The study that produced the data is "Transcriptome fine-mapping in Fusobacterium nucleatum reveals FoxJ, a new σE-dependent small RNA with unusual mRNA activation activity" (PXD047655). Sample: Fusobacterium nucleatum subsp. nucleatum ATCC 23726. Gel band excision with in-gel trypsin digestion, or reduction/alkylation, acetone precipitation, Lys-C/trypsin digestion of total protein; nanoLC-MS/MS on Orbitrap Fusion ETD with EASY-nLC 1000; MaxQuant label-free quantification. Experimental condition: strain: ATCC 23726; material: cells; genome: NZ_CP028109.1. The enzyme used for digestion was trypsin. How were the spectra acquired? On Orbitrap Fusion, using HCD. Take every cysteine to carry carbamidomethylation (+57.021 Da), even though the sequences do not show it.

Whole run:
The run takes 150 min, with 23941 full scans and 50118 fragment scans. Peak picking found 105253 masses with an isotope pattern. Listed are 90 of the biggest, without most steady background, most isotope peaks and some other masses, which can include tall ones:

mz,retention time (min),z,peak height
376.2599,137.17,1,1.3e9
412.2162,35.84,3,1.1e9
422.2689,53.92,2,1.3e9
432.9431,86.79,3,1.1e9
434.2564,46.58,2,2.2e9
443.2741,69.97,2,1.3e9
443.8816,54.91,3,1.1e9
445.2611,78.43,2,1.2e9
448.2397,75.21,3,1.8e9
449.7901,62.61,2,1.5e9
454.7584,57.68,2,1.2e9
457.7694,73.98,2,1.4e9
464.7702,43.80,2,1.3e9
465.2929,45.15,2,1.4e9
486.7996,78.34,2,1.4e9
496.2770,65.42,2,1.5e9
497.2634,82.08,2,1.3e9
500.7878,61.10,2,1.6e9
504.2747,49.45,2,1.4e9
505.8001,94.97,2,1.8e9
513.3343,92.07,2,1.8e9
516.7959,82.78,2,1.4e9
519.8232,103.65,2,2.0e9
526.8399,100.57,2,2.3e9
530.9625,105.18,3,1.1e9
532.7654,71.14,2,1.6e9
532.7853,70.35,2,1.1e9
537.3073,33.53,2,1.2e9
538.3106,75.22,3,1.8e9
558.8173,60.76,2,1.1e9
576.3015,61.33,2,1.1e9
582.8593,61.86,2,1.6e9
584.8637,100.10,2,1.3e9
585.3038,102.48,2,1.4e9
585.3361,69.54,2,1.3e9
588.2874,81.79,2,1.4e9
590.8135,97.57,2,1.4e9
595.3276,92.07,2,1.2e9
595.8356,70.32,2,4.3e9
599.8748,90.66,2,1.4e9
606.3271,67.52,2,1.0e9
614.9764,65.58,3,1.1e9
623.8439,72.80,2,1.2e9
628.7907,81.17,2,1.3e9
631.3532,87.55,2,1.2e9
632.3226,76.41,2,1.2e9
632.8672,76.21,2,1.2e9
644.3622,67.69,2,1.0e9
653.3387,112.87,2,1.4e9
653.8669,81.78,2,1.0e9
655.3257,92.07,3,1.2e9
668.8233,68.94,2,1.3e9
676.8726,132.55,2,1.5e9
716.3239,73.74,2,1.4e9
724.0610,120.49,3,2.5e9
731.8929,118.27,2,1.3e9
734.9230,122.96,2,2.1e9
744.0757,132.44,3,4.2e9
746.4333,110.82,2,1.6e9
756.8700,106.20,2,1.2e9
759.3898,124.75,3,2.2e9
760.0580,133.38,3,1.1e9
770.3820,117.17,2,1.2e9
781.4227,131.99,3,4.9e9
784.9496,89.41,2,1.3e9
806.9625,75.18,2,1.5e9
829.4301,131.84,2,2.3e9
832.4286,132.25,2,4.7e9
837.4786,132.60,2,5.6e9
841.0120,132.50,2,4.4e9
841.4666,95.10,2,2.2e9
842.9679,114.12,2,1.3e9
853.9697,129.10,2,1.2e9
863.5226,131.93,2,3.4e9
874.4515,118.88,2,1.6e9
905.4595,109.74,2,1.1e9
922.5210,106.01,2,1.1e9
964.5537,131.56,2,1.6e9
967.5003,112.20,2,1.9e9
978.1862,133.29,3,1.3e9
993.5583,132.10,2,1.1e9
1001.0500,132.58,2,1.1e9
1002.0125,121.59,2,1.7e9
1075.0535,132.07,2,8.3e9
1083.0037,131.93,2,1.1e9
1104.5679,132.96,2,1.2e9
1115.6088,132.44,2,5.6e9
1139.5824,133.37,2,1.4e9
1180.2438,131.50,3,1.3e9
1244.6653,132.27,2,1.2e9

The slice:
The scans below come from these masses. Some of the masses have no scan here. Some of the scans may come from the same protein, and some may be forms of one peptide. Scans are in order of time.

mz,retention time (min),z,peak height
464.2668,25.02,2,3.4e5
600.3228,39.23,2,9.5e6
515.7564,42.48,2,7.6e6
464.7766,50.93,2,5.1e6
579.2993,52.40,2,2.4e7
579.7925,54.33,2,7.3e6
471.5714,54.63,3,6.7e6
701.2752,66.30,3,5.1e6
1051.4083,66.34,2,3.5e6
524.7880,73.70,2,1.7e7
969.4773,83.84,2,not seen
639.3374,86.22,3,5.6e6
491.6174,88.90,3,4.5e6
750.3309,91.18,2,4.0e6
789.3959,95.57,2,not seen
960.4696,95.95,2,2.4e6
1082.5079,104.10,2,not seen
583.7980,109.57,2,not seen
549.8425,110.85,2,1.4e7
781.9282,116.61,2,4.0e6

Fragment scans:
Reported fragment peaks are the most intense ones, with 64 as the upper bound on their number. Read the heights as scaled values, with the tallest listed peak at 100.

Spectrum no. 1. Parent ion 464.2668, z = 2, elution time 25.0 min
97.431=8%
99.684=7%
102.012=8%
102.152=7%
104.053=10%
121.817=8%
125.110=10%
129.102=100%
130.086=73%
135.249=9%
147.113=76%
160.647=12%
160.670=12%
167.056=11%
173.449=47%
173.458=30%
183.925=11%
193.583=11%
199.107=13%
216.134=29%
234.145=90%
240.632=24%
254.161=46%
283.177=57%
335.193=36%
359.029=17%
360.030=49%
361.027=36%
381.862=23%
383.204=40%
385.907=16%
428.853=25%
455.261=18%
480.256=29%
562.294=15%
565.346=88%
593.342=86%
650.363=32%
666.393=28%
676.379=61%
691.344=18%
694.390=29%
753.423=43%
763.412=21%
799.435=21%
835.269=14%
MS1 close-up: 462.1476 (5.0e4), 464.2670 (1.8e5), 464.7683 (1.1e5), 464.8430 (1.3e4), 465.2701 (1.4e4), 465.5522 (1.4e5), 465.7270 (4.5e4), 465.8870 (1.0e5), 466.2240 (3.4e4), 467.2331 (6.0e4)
Ion assignments: 147.11 y1 +K; 234.15 y2 +S; 335.19 y3 +T; 254.16 b2 +PR; 383.20 b3 +E; 480.26 b4 +P; 240.63 b4^2; 593.34 b5 +I; 694.39 b6 +T; 129.10 y1-H2O; 130.09 y1-NH3; 216.13 y2-H2O; 676.38 b6-H2O; 763.41 b7-H2O; 565.35 a5; 666.39 a6; 455.26 prec-H2O^2
Interpretation: PREPITSK (85%); else none of these (15%)

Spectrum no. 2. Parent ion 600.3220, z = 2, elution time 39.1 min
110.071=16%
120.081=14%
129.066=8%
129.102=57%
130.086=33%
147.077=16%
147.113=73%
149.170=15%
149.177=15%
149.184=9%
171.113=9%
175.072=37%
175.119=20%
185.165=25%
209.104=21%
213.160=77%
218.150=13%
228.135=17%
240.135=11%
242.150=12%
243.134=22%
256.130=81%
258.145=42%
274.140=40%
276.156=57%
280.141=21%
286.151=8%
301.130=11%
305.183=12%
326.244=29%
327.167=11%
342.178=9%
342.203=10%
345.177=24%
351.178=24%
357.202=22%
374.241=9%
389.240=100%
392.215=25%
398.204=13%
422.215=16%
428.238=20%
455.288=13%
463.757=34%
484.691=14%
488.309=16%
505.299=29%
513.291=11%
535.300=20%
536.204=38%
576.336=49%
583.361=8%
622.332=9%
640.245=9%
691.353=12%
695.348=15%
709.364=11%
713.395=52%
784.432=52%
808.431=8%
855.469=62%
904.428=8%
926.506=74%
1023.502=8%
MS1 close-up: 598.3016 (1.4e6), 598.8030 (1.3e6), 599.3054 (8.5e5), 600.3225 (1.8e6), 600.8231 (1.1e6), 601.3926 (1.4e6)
Ion assignments: 147.11 y1 +K; 218.15 y2 +A; 305.18 y3 +S; 392.22 y4 +S; 505.30 y5 +L; 576.34 y6 +A; 713.40 y7 +H; 357.20 y7^2; 784.43 y8 +A; 855.47 y9 +A; 428.24 y9^2; 926.51 y10 +A; 463.76 y10^2; 513.29 y11^2 +V; 175.07 b2 +SS; 274.14 b3 +V; 345.18 b4 +A; 695.35 b8; 808.43 b9 +L; 129.10 y1-H2O; 130.09 y1-NH3; 256.13 b3-H2O; 327.17 b4-H2O; 398.20 b5-H2O; 147.08 a2; 171.11 internal VA; 209.10 internal AH; 240.14 internal SVA-H2O; 242.15 internal VAA; 258.15 internal SVA; 280.14 internal AAH; 351.18 internal AAAH; 110.07 H immonium
Interpretation: SSVAAAHALSSAK (99%)
Protein: arsenite-transporting ATPase (HMPREF0397_1651, D5REL6)

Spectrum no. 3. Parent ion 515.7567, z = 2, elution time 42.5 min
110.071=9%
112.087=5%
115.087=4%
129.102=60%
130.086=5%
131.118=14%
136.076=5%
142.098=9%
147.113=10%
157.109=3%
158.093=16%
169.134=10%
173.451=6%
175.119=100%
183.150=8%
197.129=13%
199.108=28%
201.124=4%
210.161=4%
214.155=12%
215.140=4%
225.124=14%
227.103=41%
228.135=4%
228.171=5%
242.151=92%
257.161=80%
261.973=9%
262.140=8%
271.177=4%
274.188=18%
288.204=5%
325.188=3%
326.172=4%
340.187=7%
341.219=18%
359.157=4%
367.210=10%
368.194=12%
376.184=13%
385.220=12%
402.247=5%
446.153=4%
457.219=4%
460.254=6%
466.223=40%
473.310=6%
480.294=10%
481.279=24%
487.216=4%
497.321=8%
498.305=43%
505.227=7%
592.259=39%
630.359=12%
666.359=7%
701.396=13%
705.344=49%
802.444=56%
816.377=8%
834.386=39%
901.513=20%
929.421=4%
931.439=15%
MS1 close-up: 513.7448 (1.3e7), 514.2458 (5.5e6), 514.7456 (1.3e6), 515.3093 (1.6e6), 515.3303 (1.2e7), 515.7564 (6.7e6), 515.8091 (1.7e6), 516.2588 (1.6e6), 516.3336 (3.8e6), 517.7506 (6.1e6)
Ion assignments: 147.11 y1 +K; 262.14 y2 +D; 376.18 y3 +N; 505.23 y4 +E; 592.26 y5 +S; 705.34 y6 +I; 834.39 y7 +E; 931.44 y8 +P; 466.22 y8^2; 197.13 b2 +VP; 326.17 b3 +E; 129.10 y1-H2O; 130.09 y1-NH3; 359.16 y3-NH3; 487.22 y4-H2O; 816.38 y7-H2O; 457.22 y8-H2O^2; 169.13 a2; 340.19 internal PEI; 446.15 internal SEND
Interpretation: VPEISENDK (99%)
Protein: Protein-export membrane protein SecF (secF, D5RBP0)
Likely interfering peptide: KVTAGIGVER (2+), giving 175.12 y1; 228.17 b2; 460.25 y4; 630.36 y6; 701.40 y7; 802.44 y8; 901.51 y9

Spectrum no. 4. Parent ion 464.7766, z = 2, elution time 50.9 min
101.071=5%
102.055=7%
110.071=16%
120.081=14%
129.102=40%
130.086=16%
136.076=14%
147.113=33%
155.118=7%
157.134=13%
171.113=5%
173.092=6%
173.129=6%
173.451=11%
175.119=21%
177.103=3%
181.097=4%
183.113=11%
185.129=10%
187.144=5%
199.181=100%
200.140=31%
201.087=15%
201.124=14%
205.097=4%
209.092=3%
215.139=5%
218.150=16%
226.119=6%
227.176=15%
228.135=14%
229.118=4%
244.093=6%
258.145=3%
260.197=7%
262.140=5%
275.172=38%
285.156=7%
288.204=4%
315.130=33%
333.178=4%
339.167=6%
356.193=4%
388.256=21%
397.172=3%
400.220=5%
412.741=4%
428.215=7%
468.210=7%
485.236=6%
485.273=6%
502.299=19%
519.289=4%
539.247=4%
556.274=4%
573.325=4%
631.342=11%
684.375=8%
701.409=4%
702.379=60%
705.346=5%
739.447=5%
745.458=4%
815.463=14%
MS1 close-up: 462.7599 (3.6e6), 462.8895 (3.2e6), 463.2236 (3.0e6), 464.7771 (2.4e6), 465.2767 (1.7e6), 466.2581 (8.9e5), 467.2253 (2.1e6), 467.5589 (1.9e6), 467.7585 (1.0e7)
Ion assignments: 147.11 y1 +K; 218.15 y2 +A; 275.17 y3 +G; 388.26 y4 +L; 502.30 y5 +N; 631.34 y6 +E; 702.38 y7 +A; 815.46 y8 +I; 227.18 b2 +II; 129.10 y1-H2O; 130.09 y1-NH3; 200.14 y2-H2O; 201.12 y2-NH3; 258.15 y3-NH3; 485.27 y5-NH3; 684.38 y7-H2O; 199.18 a2; 157.13 internal IA-CO; 171.11 internal LG; 173.09 internal AE-CO; 185.13 internal IA; 201.09 internal AE; 228.14 internal NL; 244.09 internal EN; 285.16 internal NLG; 315.13 internal AEN; 356.19 internal NLGA; 428.22 internal IAEN; 102.06 E immonium
Interpretation: IIAENLGAK (99%)
Protein: histidine kinase (ypdA, D5RAY9)

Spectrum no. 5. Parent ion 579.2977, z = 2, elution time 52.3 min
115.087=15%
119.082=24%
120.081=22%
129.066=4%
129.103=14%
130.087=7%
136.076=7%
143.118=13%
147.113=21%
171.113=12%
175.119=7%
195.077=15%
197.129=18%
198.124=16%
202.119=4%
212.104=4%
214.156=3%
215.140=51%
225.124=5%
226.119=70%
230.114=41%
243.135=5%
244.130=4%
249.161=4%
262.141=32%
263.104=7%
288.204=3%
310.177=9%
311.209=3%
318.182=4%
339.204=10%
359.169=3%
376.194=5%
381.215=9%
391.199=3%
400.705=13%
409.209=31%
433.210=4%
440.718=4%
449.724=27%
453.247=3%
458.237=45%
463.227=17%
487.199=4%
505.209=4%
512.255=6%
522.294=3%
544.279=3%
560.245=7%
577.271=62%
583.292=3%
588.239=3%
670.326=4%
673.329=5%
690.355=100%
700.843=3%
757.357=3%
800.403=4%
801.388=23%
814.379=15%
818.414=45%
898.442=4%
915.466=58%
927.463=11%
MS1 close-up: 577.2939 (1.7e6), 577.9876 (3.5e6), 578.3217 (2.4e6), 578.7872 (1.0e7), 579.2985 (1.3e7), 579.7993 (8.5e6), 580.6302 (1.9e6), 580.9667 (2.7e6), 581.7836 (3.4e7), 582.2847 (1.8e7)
Ion assignments: 175.12 y1 +R; 376.19 y3 +NS; 463.23 y4 +S; 577.27 y5 +N; 690.36 y6 +I; 818.41 y7 +Q; 915.47 y8 +P; 458.24 y8^2; 243.14 b2 +EL; 359.17 y3-NH3; 560.25 y5-NH3; 673.33 y6-NH3; 800.40 y7-H2O; 801.39 y7-NH3; 400.71 y7-H2O^2; 898.44 y8-NH3; 449.72 y8-NH3^2; 225.12 b2-H2O; 215.14 a2; 198.12 internal PQ-CO; 226.12 internal PQ; 339.20 internal LPQ; 453.25 internal PQIN
Interpretation: ELPQINSNSR (99%)
Protein: Protein-export membrane protein SecF (secF, D5RBP0)

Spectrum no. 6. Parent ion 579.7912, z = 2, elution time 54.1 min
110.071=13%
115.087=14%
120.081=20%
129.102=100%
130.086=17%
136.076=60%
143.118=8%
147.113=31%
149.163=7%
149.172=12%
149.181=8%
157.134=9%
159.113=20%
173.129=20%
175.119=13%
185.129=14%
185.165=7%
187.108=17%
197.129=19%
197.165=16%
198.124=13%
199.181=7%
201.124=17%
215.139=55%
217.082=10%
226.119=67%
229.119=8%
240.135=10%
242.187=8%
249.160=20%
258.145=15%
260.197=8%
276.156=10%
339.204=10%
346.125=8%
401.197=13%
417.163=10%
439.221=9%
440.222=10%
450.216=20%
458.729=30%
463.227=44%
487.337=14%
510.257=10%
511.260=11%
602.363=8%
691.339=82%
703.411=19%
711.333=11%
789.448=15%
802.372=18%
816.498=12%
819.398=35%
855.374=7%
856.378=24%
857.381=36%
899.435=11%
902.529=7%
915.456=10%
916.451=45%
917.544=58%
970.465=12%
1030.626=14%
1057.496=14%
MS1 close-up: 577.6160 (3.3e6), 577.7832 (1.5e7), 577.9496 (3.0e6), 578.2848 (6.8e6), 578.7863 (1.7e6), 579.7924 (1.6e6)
Compared with scan 5, this peptide measures about 0.99 Da heavier. Recurring here: that scan's y1 and y4. Shifted by that mass, divided by the ion's charge: scan 5's y6 to 691.34, y7 to 819.40, y8 to 916.45, y8^2 to 458.73.
Ion assignments: 175.12 y1 +R; 463.23 y4 +SNS; 691.34 y6 +IN(deam); 819.40 y7 +Q; 916.45 y8 +P; 458.73 y8^2; 802.37 y7-NH3; 401.20 y7-H2O^2; 450.22 y8-NH3^2; 215.14 a2; 339.20 internal LPQ
Interpretation: ELPQIN(deam)SNSR (98%)
Protein: Protein-export membrane protein SecF (secF, D5RBP0)

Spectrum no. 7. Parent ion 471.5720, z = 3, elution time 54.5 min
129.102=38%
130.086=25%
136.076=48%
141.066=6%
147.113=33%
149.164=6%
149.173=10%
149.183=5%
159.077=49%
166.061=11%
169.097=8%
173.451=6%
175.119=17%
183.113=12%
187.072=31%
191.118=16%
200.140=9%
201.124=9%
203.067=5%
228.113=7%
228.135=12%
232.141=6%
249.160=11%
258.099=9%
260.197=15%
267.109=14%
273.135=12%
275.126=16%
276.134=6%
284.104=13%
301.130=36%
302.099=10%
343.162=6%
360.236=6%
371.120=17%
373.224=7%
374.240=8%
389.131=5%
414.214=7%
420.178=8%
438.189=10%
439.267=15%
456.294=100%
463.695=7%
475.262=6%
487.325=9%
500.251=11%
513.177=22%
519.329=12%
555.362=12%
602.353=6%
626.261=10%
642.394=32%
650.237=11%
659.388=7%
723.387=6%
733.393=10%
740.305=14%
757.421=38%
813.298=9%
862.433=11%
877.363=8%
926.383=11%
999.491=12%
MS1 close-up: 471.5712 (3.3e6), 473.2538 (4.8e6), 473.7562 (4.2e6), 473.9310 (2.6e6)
Ion assignments: 147.11 y1 +K; 260.20 y2 +I; 374.24 y3 +N; 487.33 y4 +I; 602.35 y5 +D; 733.39 y6 +M; 862.43 y7 +E; 999.49 y8 +H; 500.25 y8^2; 414.21 b3 +IYH; 926.38 b7; 463.70 b7^2; 129.10 y1-H2O; 130.09 y1-NH3; 249.16 a2; 343.16 internal DIN; 438.19 internal YHH; 513.18 internal HEMD; 136.08 Y immonium
Interpretation: IYHHEMDINIK (99%)
Protein: arsenite-transporting ATPase (HMPREF0397_1651, D5REL6)
Likely interfering peptide: DADSVPALR (2+), giving 175.12 y1; 187.07 b2; 302.10 b3; 389.13 b4; 456.29 y4; 555.36 y5; 642.39 y6; 757.42 y7

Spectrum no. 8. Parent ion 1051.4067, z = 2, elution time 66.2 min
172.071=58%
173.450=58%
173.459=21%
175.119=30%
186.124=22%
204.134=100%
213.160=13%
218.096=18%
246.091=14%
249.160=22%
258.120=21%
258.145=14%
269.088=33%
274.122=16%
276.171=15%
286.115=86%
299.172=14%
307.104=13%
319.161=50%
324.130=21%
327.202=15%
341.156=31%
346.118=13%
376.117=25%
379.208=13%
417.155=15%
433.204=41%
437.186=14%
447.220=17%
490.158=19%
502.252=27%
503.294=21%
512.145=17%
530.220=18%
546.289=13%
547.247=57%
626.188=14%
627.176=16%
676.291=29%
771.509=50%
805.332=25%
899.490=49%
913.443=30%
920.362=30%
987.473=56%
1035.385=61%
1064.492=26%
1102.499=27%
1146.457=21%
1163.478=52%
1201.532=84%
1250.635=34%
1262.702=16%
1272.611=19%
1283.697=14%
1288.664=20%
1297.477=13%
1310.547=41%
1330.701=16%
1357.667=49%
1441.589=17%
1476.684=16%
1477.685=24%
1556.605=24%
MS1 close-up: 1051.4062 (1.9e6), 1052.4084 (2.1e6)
Ion assignments: 204.13 y2 +GK; 319.16 y3 +D; 433.20 y4 +N; 547.25 y5 +N; 676.29 y6 +E; 805.33 y7 +E; 920.36 y8 +D; 1035.39 y9 +D; 1163.48 y10 +K; 1310.55 y11 +F; 1441.59 y12 +M; 1556.61 y13 +D; 172.07 b2 +GN; 286.12 b3 +N; 417.16 b4 +M; 1297.48 b11; 186.12 y2-H2O; 530.22 y5-NH3; 1146.46 y10-NH3; 269.09 b3-NH3; 258.12 a3; 218.10 internal NM-CO; 246.09 internal NM; 276.17 internal FK; 376.12 internal MED; 490.16 internal NMED
Interpretation: GNNMEDMFKDDEENNDGK (99%)
Protein: Protein-export membrane protein SecF (secF, D5RBP0)

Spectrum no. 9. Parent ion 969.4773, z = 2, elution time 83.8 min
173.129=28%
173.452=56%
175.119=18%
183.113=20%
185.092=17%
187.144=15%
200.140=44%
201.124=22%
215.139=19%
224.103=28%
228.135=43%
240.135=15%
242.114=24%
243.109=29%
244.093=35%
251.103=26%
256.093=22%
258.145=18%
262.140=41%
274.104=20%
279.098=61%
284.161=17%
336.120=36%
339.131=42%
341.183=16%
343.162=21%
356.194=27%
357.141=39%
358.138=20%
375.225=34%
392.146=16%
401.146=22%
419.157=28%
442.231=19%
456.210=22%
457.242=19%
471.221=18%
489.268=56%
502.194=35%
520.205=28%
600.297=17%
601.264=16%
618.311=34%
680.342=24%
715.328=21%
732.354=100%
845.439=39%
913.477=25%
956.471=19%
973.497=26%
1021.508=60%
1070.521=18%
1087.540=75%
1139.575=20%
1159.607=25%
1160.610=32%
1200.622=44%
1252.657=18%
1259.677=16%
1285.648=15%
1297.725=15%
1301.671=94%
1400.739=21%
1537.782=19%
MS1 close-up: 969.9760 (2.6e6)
Ion assignments: 262.14 y2 +DK; 375.23 y3 +L; 489.27 y4 +N; 618.31 y5 +E; 732.35 y6 +N; 845.44 y7 +I; 973.50 y8 +Q; 1087.54 y9 +N; 1200.62 y10 +L; 1301.67 y11 +T; 1400.74 y12 +V; 279.10 b2 +YN(deam); 336.12 b3 +G; 600.30 y5-H2O; 715.33 y6-NH3; 956.47 y8-NH3; 1070.52 y9-NH3; 419.16 b4-H2O; 520.21 b5-H2O; 251.10 a2; 173.13 internal TV-CO; 183.11 internal TV-H2O; 187.14 internal TL-CO; 200.14 internal LN-CO; 201.12 internal TV; 215.14 internal TL; 228.14 internal LN; 243.11 internal NQ; 244.09 internal NE; 256.09 internal N(deam)GT-H2O; 274.10 internal N(deam)GT; 343.16 internal NLD; 356.19 internal LNQ; 358.14 internal NEN; 457.24 internal TLNQ; 471.22 internal INEN
Interpretation: YN(deam)GTTVTLNQINENLDK (98%)
Protein: Protein-export membrane protein SecF (secF, D5RBP0)

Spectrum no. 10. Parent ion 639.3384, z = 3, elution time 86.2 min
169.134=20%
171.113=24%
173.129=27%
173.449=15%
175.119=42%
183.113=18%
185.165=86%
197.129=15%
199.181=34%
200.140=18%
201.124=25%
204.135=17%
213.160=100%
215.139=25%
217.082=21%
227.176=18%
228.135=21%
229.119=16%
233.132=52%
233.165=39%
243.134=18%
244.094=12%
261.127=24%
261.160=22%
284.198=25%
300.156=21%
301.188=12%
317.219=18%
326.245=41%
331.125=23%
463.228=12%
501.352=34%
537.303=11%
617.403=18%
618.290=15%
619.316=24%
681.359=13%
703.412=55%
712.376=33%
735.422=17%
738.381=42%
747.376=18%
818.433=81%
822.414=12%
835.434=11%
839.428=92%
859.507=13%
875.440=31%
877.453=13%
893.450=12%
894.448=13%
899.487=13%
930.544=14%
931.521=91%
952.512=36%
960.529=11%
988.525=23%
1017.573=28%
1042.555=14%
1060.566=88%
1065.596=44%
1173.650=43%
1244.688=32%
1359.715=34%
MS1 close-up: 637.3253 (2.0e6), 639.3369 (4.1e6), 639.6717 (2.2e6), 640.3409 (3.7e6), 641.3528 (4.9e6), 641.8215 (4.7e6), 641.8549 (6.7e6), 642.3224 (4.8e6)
Ion assignments: 175.12 y1 +R; 501.35 y4 +VVK; 703.41 y6 +SD; 818.43 y7 +D; 931.52 y8 +L; 1060.57 y9 +E; 1173.65 y10 +L; 1244.69 y11 +A; 1359.72 y12 +D; 201.12 b2 +IS; 1042.56 y9-H2O; 893.45 y16-NH3^2; 183.11 b2-H2O; 173.13 a2; 300.16 internal LDA; 331.13 internal SEN
Interpretation: ISENLDALELDSDVVKR (99%)
Protein: arsenite-transporting ATPase (HMPREF0397_1651, D5REL6)

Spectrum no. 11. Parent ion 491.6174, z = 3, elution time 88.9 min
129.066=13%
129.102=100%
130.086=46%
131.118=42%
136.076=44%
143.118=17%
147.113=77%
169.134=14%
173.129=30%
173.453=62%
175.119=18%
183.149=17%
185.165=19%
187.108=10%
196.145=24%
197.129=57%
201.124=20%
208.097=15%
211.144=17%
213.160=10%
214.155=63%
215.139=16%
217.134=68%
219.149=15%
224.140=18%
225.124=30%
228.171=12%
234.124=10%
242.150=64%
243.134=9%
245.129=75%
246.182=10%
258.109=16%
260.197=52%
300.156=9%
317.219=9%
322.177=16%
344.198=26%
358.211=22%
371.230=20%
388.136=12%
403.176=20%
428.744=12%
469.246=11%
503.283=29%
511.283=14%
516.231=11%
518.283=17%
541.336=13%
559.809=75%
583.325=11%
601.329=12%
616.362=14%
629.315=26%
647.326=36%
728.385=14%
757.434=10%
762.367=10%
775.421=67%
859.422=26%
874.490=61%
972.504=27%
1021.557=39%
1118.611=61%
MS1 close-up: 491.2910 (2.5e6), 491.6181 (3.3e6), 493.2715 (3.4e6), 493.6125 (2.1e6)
Ion assignments: 147.11 y1 +K; 260.20 y2 +L; 518.28 y4 +EE; 647.33 y5 +E; 775.42 y6 +K; 874.49 y7 +V; 1021.56 y8 +F; 511.28 y8^2; 1118.61 y9 +P; 559.81 y9^2; 242.15 b2 +IQ; 129.10 y1-H2O; 130.09 y1-NH3; 371.23 y3-H2O; 629.32 y5-H2O; 428.74 y7-H2O^2; 224.14 b2-H2O; 225.12 b2-NH3; 214.16 a2; 183.15 internal LP-CO; 211.14 internal LP; 215.14 internal EL-CO; 217.13 internal PF-CO; 228.17 internal VK; 243.13 internal EL; 245.13 internal PF; 344.20 internal PFV; 358.21 internal LPF; 388.14 internal EEE; 516.23 internal KEEE
Interpretation: IQLPFVKEEELK (99%)
Protein: arsenite-transporting ATPase (HMPREF0397_1651, D5REL6)

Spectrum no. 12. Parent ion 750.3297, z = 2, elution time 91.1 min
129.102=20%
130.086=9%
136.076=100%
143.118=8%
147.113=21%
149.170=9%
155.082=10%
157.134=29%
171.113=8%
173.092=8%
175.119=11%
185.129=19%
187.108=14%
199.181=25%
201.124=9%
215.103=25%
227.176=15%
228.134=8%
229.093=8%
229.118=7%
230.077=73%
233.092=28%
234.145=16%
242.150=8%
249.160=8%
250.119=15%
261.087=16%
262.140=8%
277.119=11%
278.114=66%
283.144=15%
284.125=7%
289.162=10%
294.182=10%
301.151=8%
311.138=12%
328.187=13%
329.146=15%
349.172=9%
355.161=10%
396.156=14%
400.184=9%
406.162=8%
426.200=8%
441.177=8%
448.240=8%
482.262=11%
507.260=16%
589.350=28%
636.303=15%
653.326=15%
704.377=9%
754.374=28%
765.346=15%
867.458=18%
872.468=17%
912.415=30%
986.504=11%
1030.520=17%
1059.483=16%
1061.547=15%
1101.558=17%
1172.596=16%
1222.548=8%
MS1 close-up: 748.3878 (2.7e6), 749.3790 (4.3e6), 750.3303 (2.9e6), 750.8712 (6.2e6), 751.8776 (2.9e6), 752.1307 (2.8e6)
Ion assignments: 147.11 y1 +K; 234.15 y2 +S; 507.26 y4 +CI; 636.30 y5 +E; 765.35 y6 +E; 912.42 y7 +F; 1059.48 y8 +F; 1222.55 y9 +Y; 278.11 b2 +YN; 441.18 b3 +Y; 129.10 y1-H2O; 130.09 y1-NH3; 261.09 b2-NH3; 250.12 a2; 406.16 internal FEE; 136.08 Y immonium
Interpretation: YNYFFEECISK (99%)
Protein: Type I restriction modification DNA specificity domain protein (HMPREF0397_1359, D5RDS4)

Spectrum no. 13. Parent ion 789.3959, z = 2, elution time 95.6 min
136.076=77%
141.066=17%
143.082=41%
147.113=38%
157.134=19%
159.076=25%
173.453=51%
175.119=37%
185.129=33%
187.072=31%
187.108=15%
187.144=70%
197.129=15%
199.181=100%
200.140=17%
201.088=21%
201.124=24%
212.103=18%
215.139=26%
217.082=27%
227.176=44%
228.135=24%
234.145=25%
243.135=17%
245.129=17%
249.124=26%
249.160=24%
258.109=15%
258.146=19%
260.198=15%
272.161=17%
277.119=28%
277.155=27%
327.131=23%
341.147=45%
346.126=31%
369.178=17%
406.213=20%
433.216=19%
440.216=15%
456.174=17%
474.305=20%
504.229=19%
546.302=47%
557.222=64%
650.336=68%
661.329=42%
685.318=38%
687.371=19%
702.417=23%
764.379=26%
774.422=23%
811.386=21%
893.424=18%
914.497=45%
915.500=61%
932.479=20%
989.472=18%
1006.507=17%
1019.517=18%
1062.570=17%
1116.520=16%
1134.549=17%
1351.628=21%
Ion assignments: 147.11 y1 +K; 406.21 y3 +MQ; 650.34 y5 +PF; 764.38 y6 +N; 893.42 y7 +E; 1006.51 y8 +I; 1351.63 y11 +TDE; 227.18 b2 +II; 258.15 y2-NH3; 989.47 y8-NH3; 199.18 a2; 341.15 internal ENP; 346.13 internal TDE; 504.23 internal PFMQ
Interpretation: IITDEIENPFMQK (99%)
Protein: arsenite-transporting ATPase (HMPREF0397_1651, D5REL6)

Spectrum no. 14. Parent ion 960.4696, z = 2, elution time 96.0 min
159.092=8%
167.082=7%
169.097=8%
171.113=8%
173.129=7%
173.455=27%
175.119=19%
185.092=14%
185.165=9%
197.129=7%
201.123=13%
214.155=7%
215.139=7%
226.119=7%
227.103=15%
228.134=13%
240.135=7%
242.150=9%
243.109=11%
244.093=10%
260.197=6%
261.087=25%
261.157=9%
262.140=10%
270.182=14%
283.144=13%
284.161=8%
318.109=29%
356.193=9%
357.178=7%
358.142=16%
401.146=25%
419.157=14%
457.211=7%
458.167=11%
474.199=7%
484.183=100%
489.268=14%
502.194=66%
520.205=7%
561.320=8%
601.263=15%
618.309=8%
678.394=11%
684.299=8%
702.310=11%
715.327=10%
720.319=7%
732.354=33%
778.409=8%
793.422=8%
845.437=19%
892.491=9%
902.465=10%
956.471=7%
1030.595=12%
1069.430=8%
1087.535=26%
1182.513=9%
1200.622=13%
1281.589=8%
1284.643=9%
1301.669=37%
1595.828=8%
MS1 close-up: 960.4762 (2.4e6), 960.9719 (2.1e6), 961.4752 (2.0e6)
Compared with scan 9, this peptide measures about 18.02 Da lighter. Shared peaks include that scan's y2, y4, y5, y6, y7, y9, y10 and y11. Shifted by that mass: scan 9's b2 to 261.09, b3 to 318.11.
Ion assignments: 262.14 y2 +DK; 489.27 y4 +NL; 618.31 y5 +E; 732.35 y6 +N; 845.44 y7 +I; 1087.54 y9 +NQ; 1200.62 y10 +L; 1301.67 y11 +T; 261.09 b2 +YN(-nh3); 318.11 b3 +G; 419.16 b4 +T; 520.21 b5 +T; 720.32 b7 +VT; 715.33 y6-NH3; 956.47 y8-NH3; 401.15 b4-H2O; 502.19 b5-H2O; 601.26 b6-H2O; 702.31 b7-H2O; 173.13 internal TV-CO; 197.13 internal TL-H2O; 201.12 internal TV; 214.16 internal QI-CO; 215.14 internal TL; 228.13 internal LN; 242.15 internal QI; 243.11 internal NQ; 244.09 internal NE; 356.19 internal LNQ; 357.18 internal INE
Interpretation: YN(-nh3)GTTVTLNQINENLDK (75%); else none of these (25%)
Protein: Protein-export membrane protein SecF (secF, D5RBP0), if the peptide is right

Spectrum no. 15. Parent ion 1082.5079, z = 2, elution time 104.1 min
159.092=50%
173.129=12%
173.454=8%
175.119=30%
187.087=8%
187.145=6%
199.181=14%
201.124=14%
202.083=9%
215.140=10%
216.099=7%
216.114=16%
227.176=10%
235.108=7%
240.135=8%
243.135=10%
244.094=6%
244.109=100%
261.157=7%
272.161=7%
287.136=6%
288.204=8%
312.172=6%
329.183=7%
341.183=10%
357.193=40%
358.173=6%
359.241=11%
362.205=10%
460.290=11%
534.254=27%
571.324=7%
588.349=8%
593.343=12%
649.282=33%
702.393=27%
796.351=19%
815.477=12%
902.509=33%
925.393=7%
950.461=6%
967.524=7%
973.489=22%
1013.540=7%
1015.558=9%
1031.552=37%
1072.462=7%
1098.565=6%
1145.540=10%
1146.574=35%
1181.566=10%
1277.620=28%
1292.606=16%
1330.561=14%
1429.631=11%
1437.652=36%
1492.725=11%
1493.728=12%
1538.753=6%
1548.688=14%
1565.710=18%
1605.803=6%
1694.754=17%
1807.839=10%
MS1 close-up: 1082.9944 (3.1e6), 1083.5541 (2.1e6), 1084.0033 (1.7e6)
Ion assignments: 175.12 y1 +R; 288.20 y2 +I; 359.24 y3 +A; 460.29 y4 +T; 588.35 y5 +Q; 702.39 y6 +N; 815.48 y7 +I; 902.51 y8 +S; 1031.55 y9 +E; 1146.57 y10 +D; 1277.62 y11 +M; 1437.65 y12 +C; 1565.71 y13 +Q; 1694.75 y14 +E; 1807.84 y15 +L; 244.11 b2 +GW; 357.19 b3 +I; 571.32 y5-NH3; 1013.54 y9-H2O; 1548.69 y13-NH3; 216.11 a2; 173.13 internal SI-CO; 199.18 internal IL-CO; 201.12 internal SI; 215.14 internal LE-CO; 227.18 internal IL; 243.14 internal LE; 159.09 W immonium
Interpretation: GWILEQCMDESINQTAIR (99%)
Protein: Protein-export membrane protein SecF (secF, D5RBP0)

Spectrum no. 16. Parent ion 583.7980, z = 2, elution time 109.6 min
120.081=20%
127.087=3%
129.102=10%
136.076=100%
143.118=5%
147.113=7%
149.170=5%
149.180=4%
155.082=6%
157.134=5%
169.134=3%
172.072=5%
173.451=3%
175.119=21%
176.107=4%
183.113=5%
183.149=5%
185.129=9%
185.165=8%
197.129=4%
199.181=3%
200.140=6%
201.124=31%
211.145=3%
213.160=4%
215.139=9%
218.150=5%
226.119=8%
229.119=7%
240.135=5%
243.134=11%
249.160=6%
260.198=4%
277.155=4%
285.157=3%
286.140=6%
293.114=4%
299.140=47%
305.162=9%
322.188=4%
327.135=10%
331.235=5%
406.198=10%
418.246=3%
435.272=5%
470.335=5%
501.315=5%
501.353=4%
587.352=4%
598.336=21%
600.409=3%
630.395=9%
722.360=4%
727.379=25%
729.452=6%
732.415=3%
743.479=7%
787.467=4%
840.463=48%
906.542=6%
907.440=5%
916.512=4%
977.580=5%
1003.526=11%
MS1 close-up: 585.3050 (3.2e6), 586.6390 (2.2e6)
Ion assignments: 175.12 y1 +R; 322.19 y2 +F; 435.27 y3 +L; 598.34 y4 +Y; 727.38 y5 +E; 840.46 y6 +L; 1003.53 y7 +Y; 327.14 b2 +YY; 305.16 y2-NH3; 418.25 y3-NH3; 299.14 a2; 215.14 internal LE-CO; 243.13 internal LE; 249.16 internal YL-CO; 277.16 internal YL; 293.11 internal EY; 406.20 internal YLE; 120.08 F immonium; 136.08 Y immonium
Interpretation: YYLEYLFR (99%)
Protein: Type I restriction modification DNA specificity domain protein (HMPREF0397_1359, D5RDS4)

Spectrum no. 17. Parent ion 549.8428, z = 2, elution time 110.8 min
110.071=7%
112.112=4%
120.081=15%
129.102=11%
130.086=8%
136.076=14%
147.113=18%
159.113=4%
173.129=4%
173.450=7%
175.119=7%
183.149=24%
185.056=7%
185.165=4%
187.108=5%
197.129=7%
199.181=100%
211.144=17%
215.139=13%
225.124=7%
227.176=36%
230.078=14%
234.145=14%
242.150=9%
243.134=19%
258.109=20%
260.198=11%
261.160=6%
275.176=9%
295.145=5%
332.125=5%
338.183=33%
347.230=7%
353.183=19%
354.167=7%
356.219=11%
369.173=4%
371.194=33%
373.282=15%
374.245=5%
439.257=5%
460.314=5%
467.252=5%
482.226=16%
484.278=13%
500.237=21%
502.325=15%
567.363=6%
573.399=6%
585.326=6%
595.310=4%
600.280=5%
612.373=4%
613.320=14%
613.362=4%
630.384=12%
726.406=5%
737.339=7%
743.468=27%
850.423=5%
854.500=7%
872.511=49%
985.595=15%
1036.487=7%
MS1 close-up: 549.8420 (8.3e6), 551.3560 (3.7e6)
Ion assignments: 147.11 y1 +K; 260.20 y2 +L; 373.28 y3 +L; 502.33 y4 +E; 630.38 y5 +Q; 743.47 y6 +L; 872.51 y7 +E; 985.60 y8 +L; 227.18 b2 +LL; 356.22 b3 +E; 726.41 b6 +LQE; 129.10 y1-H2O; 130.09 y1-NH3; 612.37 y5-H2O; 613.36 y5-NH3; 854.50 y7-H2O; 199.18 a2; 215.14 internal LE-CO; 225.12 internal LE-H2O; 242.15 internal LQ; 243.13 internal LE; 258.11 internal QE; 353.18 internal ELQ-H2O; 371.19 internal ELQ; 484.28 internal LELQ; 500.24 internal ELQE
Interpretation: LLELQELLK (98%)
Protein: arsenite-transporting ATPase (HMPREF0397_1651, D5REL6)

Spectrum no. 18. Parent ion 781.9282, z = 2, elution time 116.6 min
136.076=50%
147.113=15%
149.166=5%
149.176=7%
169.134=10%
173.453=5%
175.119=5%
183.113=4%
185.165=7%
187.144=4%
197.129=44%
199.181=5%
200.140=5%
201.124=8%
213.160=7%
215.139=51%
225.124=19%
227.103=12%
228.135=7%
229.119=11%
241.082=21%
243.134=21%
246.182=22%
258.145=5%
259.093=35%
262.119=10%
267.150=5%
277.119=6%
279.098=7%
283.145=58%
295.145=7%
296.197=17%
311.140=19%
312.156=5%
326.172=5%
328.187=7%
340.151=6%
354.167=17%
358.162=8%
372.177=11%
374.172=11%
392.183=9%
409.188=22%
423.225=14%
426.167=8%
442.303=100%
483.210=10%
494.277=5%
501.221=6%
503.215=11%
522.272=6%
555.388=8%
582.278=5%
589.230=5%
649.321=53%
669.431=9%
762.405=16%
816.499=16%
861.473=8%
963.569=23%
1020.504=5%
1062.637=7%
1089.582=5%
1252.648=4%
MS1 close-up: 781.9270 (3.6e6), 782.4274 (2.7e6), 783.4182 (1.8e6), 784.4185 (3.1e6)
Ion assignments: 147.11 y1 +K; 246.18 y2 +V; 442.30 y4 +PV; 555.39 y5 +I; 669.43 y6 +N; 816.50 y7 +F; 963.57 y8 +F; 1062.64 y9 +V; 243.13 b2 +EL; 372.18 b3 +E; 501.22 b4 +E; 225.12 b2-H2O; 354.17 b3-H2O; 483.21 b4-H2O; 582.28 b5-H2O; 215.14 a2; 296.20 internal PVV; 340.15 internal EEV-H2O; 358.16 internal EEV; 409.19 internal FFN; 522.27 internal FFNI
Interpretation: ELEEVFFNIPVVK (99%)
Protein: arsenite-transporting ATPase (HMPREF0397_1651, D5REL6)
Likely interfering peptide: YFYDIVLPEFEK (2+), giving 311.14 b2; 423.23 y3; 589.23 b4; 649.32 y5; 762.41 y6; 861.47 y7; 1089.58 y9; 1252.65 y10

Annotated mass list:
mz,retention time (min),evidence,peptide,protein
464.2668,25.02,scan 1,PREPITSK,-
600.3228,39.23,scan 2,SSVAAAHALSSAK,arsenite-transporting ATPase (D5REL6)
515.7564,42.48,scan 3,VPEISENDK,secF
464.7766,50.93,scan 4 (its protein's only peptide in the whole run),IIAENLGAK,ypdA (rests on one peptide)
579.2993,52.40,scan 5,ELPQINSNSR,secF
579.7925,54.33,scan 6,ELPQIN(deam)SNSR,secF
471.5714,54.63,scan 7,IYHHEMDINIK,arsenite-transporting ATPase (D5REL6)
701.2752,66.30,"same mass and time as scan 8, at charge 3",GNNMEDMFKDDEENNDGK,secF
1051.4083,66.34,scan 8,GNNMEDMFKDDEENNDGK,secF
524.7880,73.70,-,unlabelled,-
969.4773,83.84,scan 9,YN(deam)GTTVTLNQINENLDK,secF
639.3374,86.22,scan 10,ISENLDALELDSDVVKR,arsenite-transporting ATPase (D5REL6)
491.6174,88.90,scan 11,IQLPFVKEEELK,arsenite-transporting ATPase (D5REL6)
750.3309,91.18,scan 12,YNYFFEECISK,Type I restriction modification DNA specificity domain protein (D5RDS4)
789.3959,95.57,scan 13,IITDEIENPFMQK,arsenite-transporting ATPase (D5REL6)
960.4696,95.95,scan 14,YN(-nh3)GTTVTLNQINENLDK (uncertain),"secF, if the peptide is right"
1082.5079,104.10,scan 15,GWILEQCMDESINQTAIR,secF
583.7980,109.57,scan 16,YYLEYLFR,Type I restriction modification DNA specificity domain protein (D5RDS4)
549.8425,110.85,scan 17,LLELQELLK,arsenite-transporting ATPase (D5REL6)
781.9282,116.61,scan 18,ELEEVFFNIPVVK,arsenite-transporting ATPase (D5REL6)

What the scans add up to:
- Scans 2, 7, 10, 11, 13, 17 and 18: 7 peptides of arsenite-transporting ATPase (HMPREF0397_1651, D5REL6). These scans cover residues 16-28, 59-75, 195-203, 246-258, 269-281 and 331-353 of its 396 residues.
- Scans 3, 5, 6, 8, 9 and 15: 5 peptides of Protein-export membrane protein SecF (secF, D5RBP0). These scans cover residues 50-66, 70-79, 93-101, 219-236 and 293-310 of its 317 residues. Scan 14 may belong here too.
- Scans 12 and 16: 2 peptides of Type I restriction modification DNA specificity domain protein (HMPREF0397_1359, D5RDS4). These scans cover residues 123-130 and 265-275 of its 455 residues.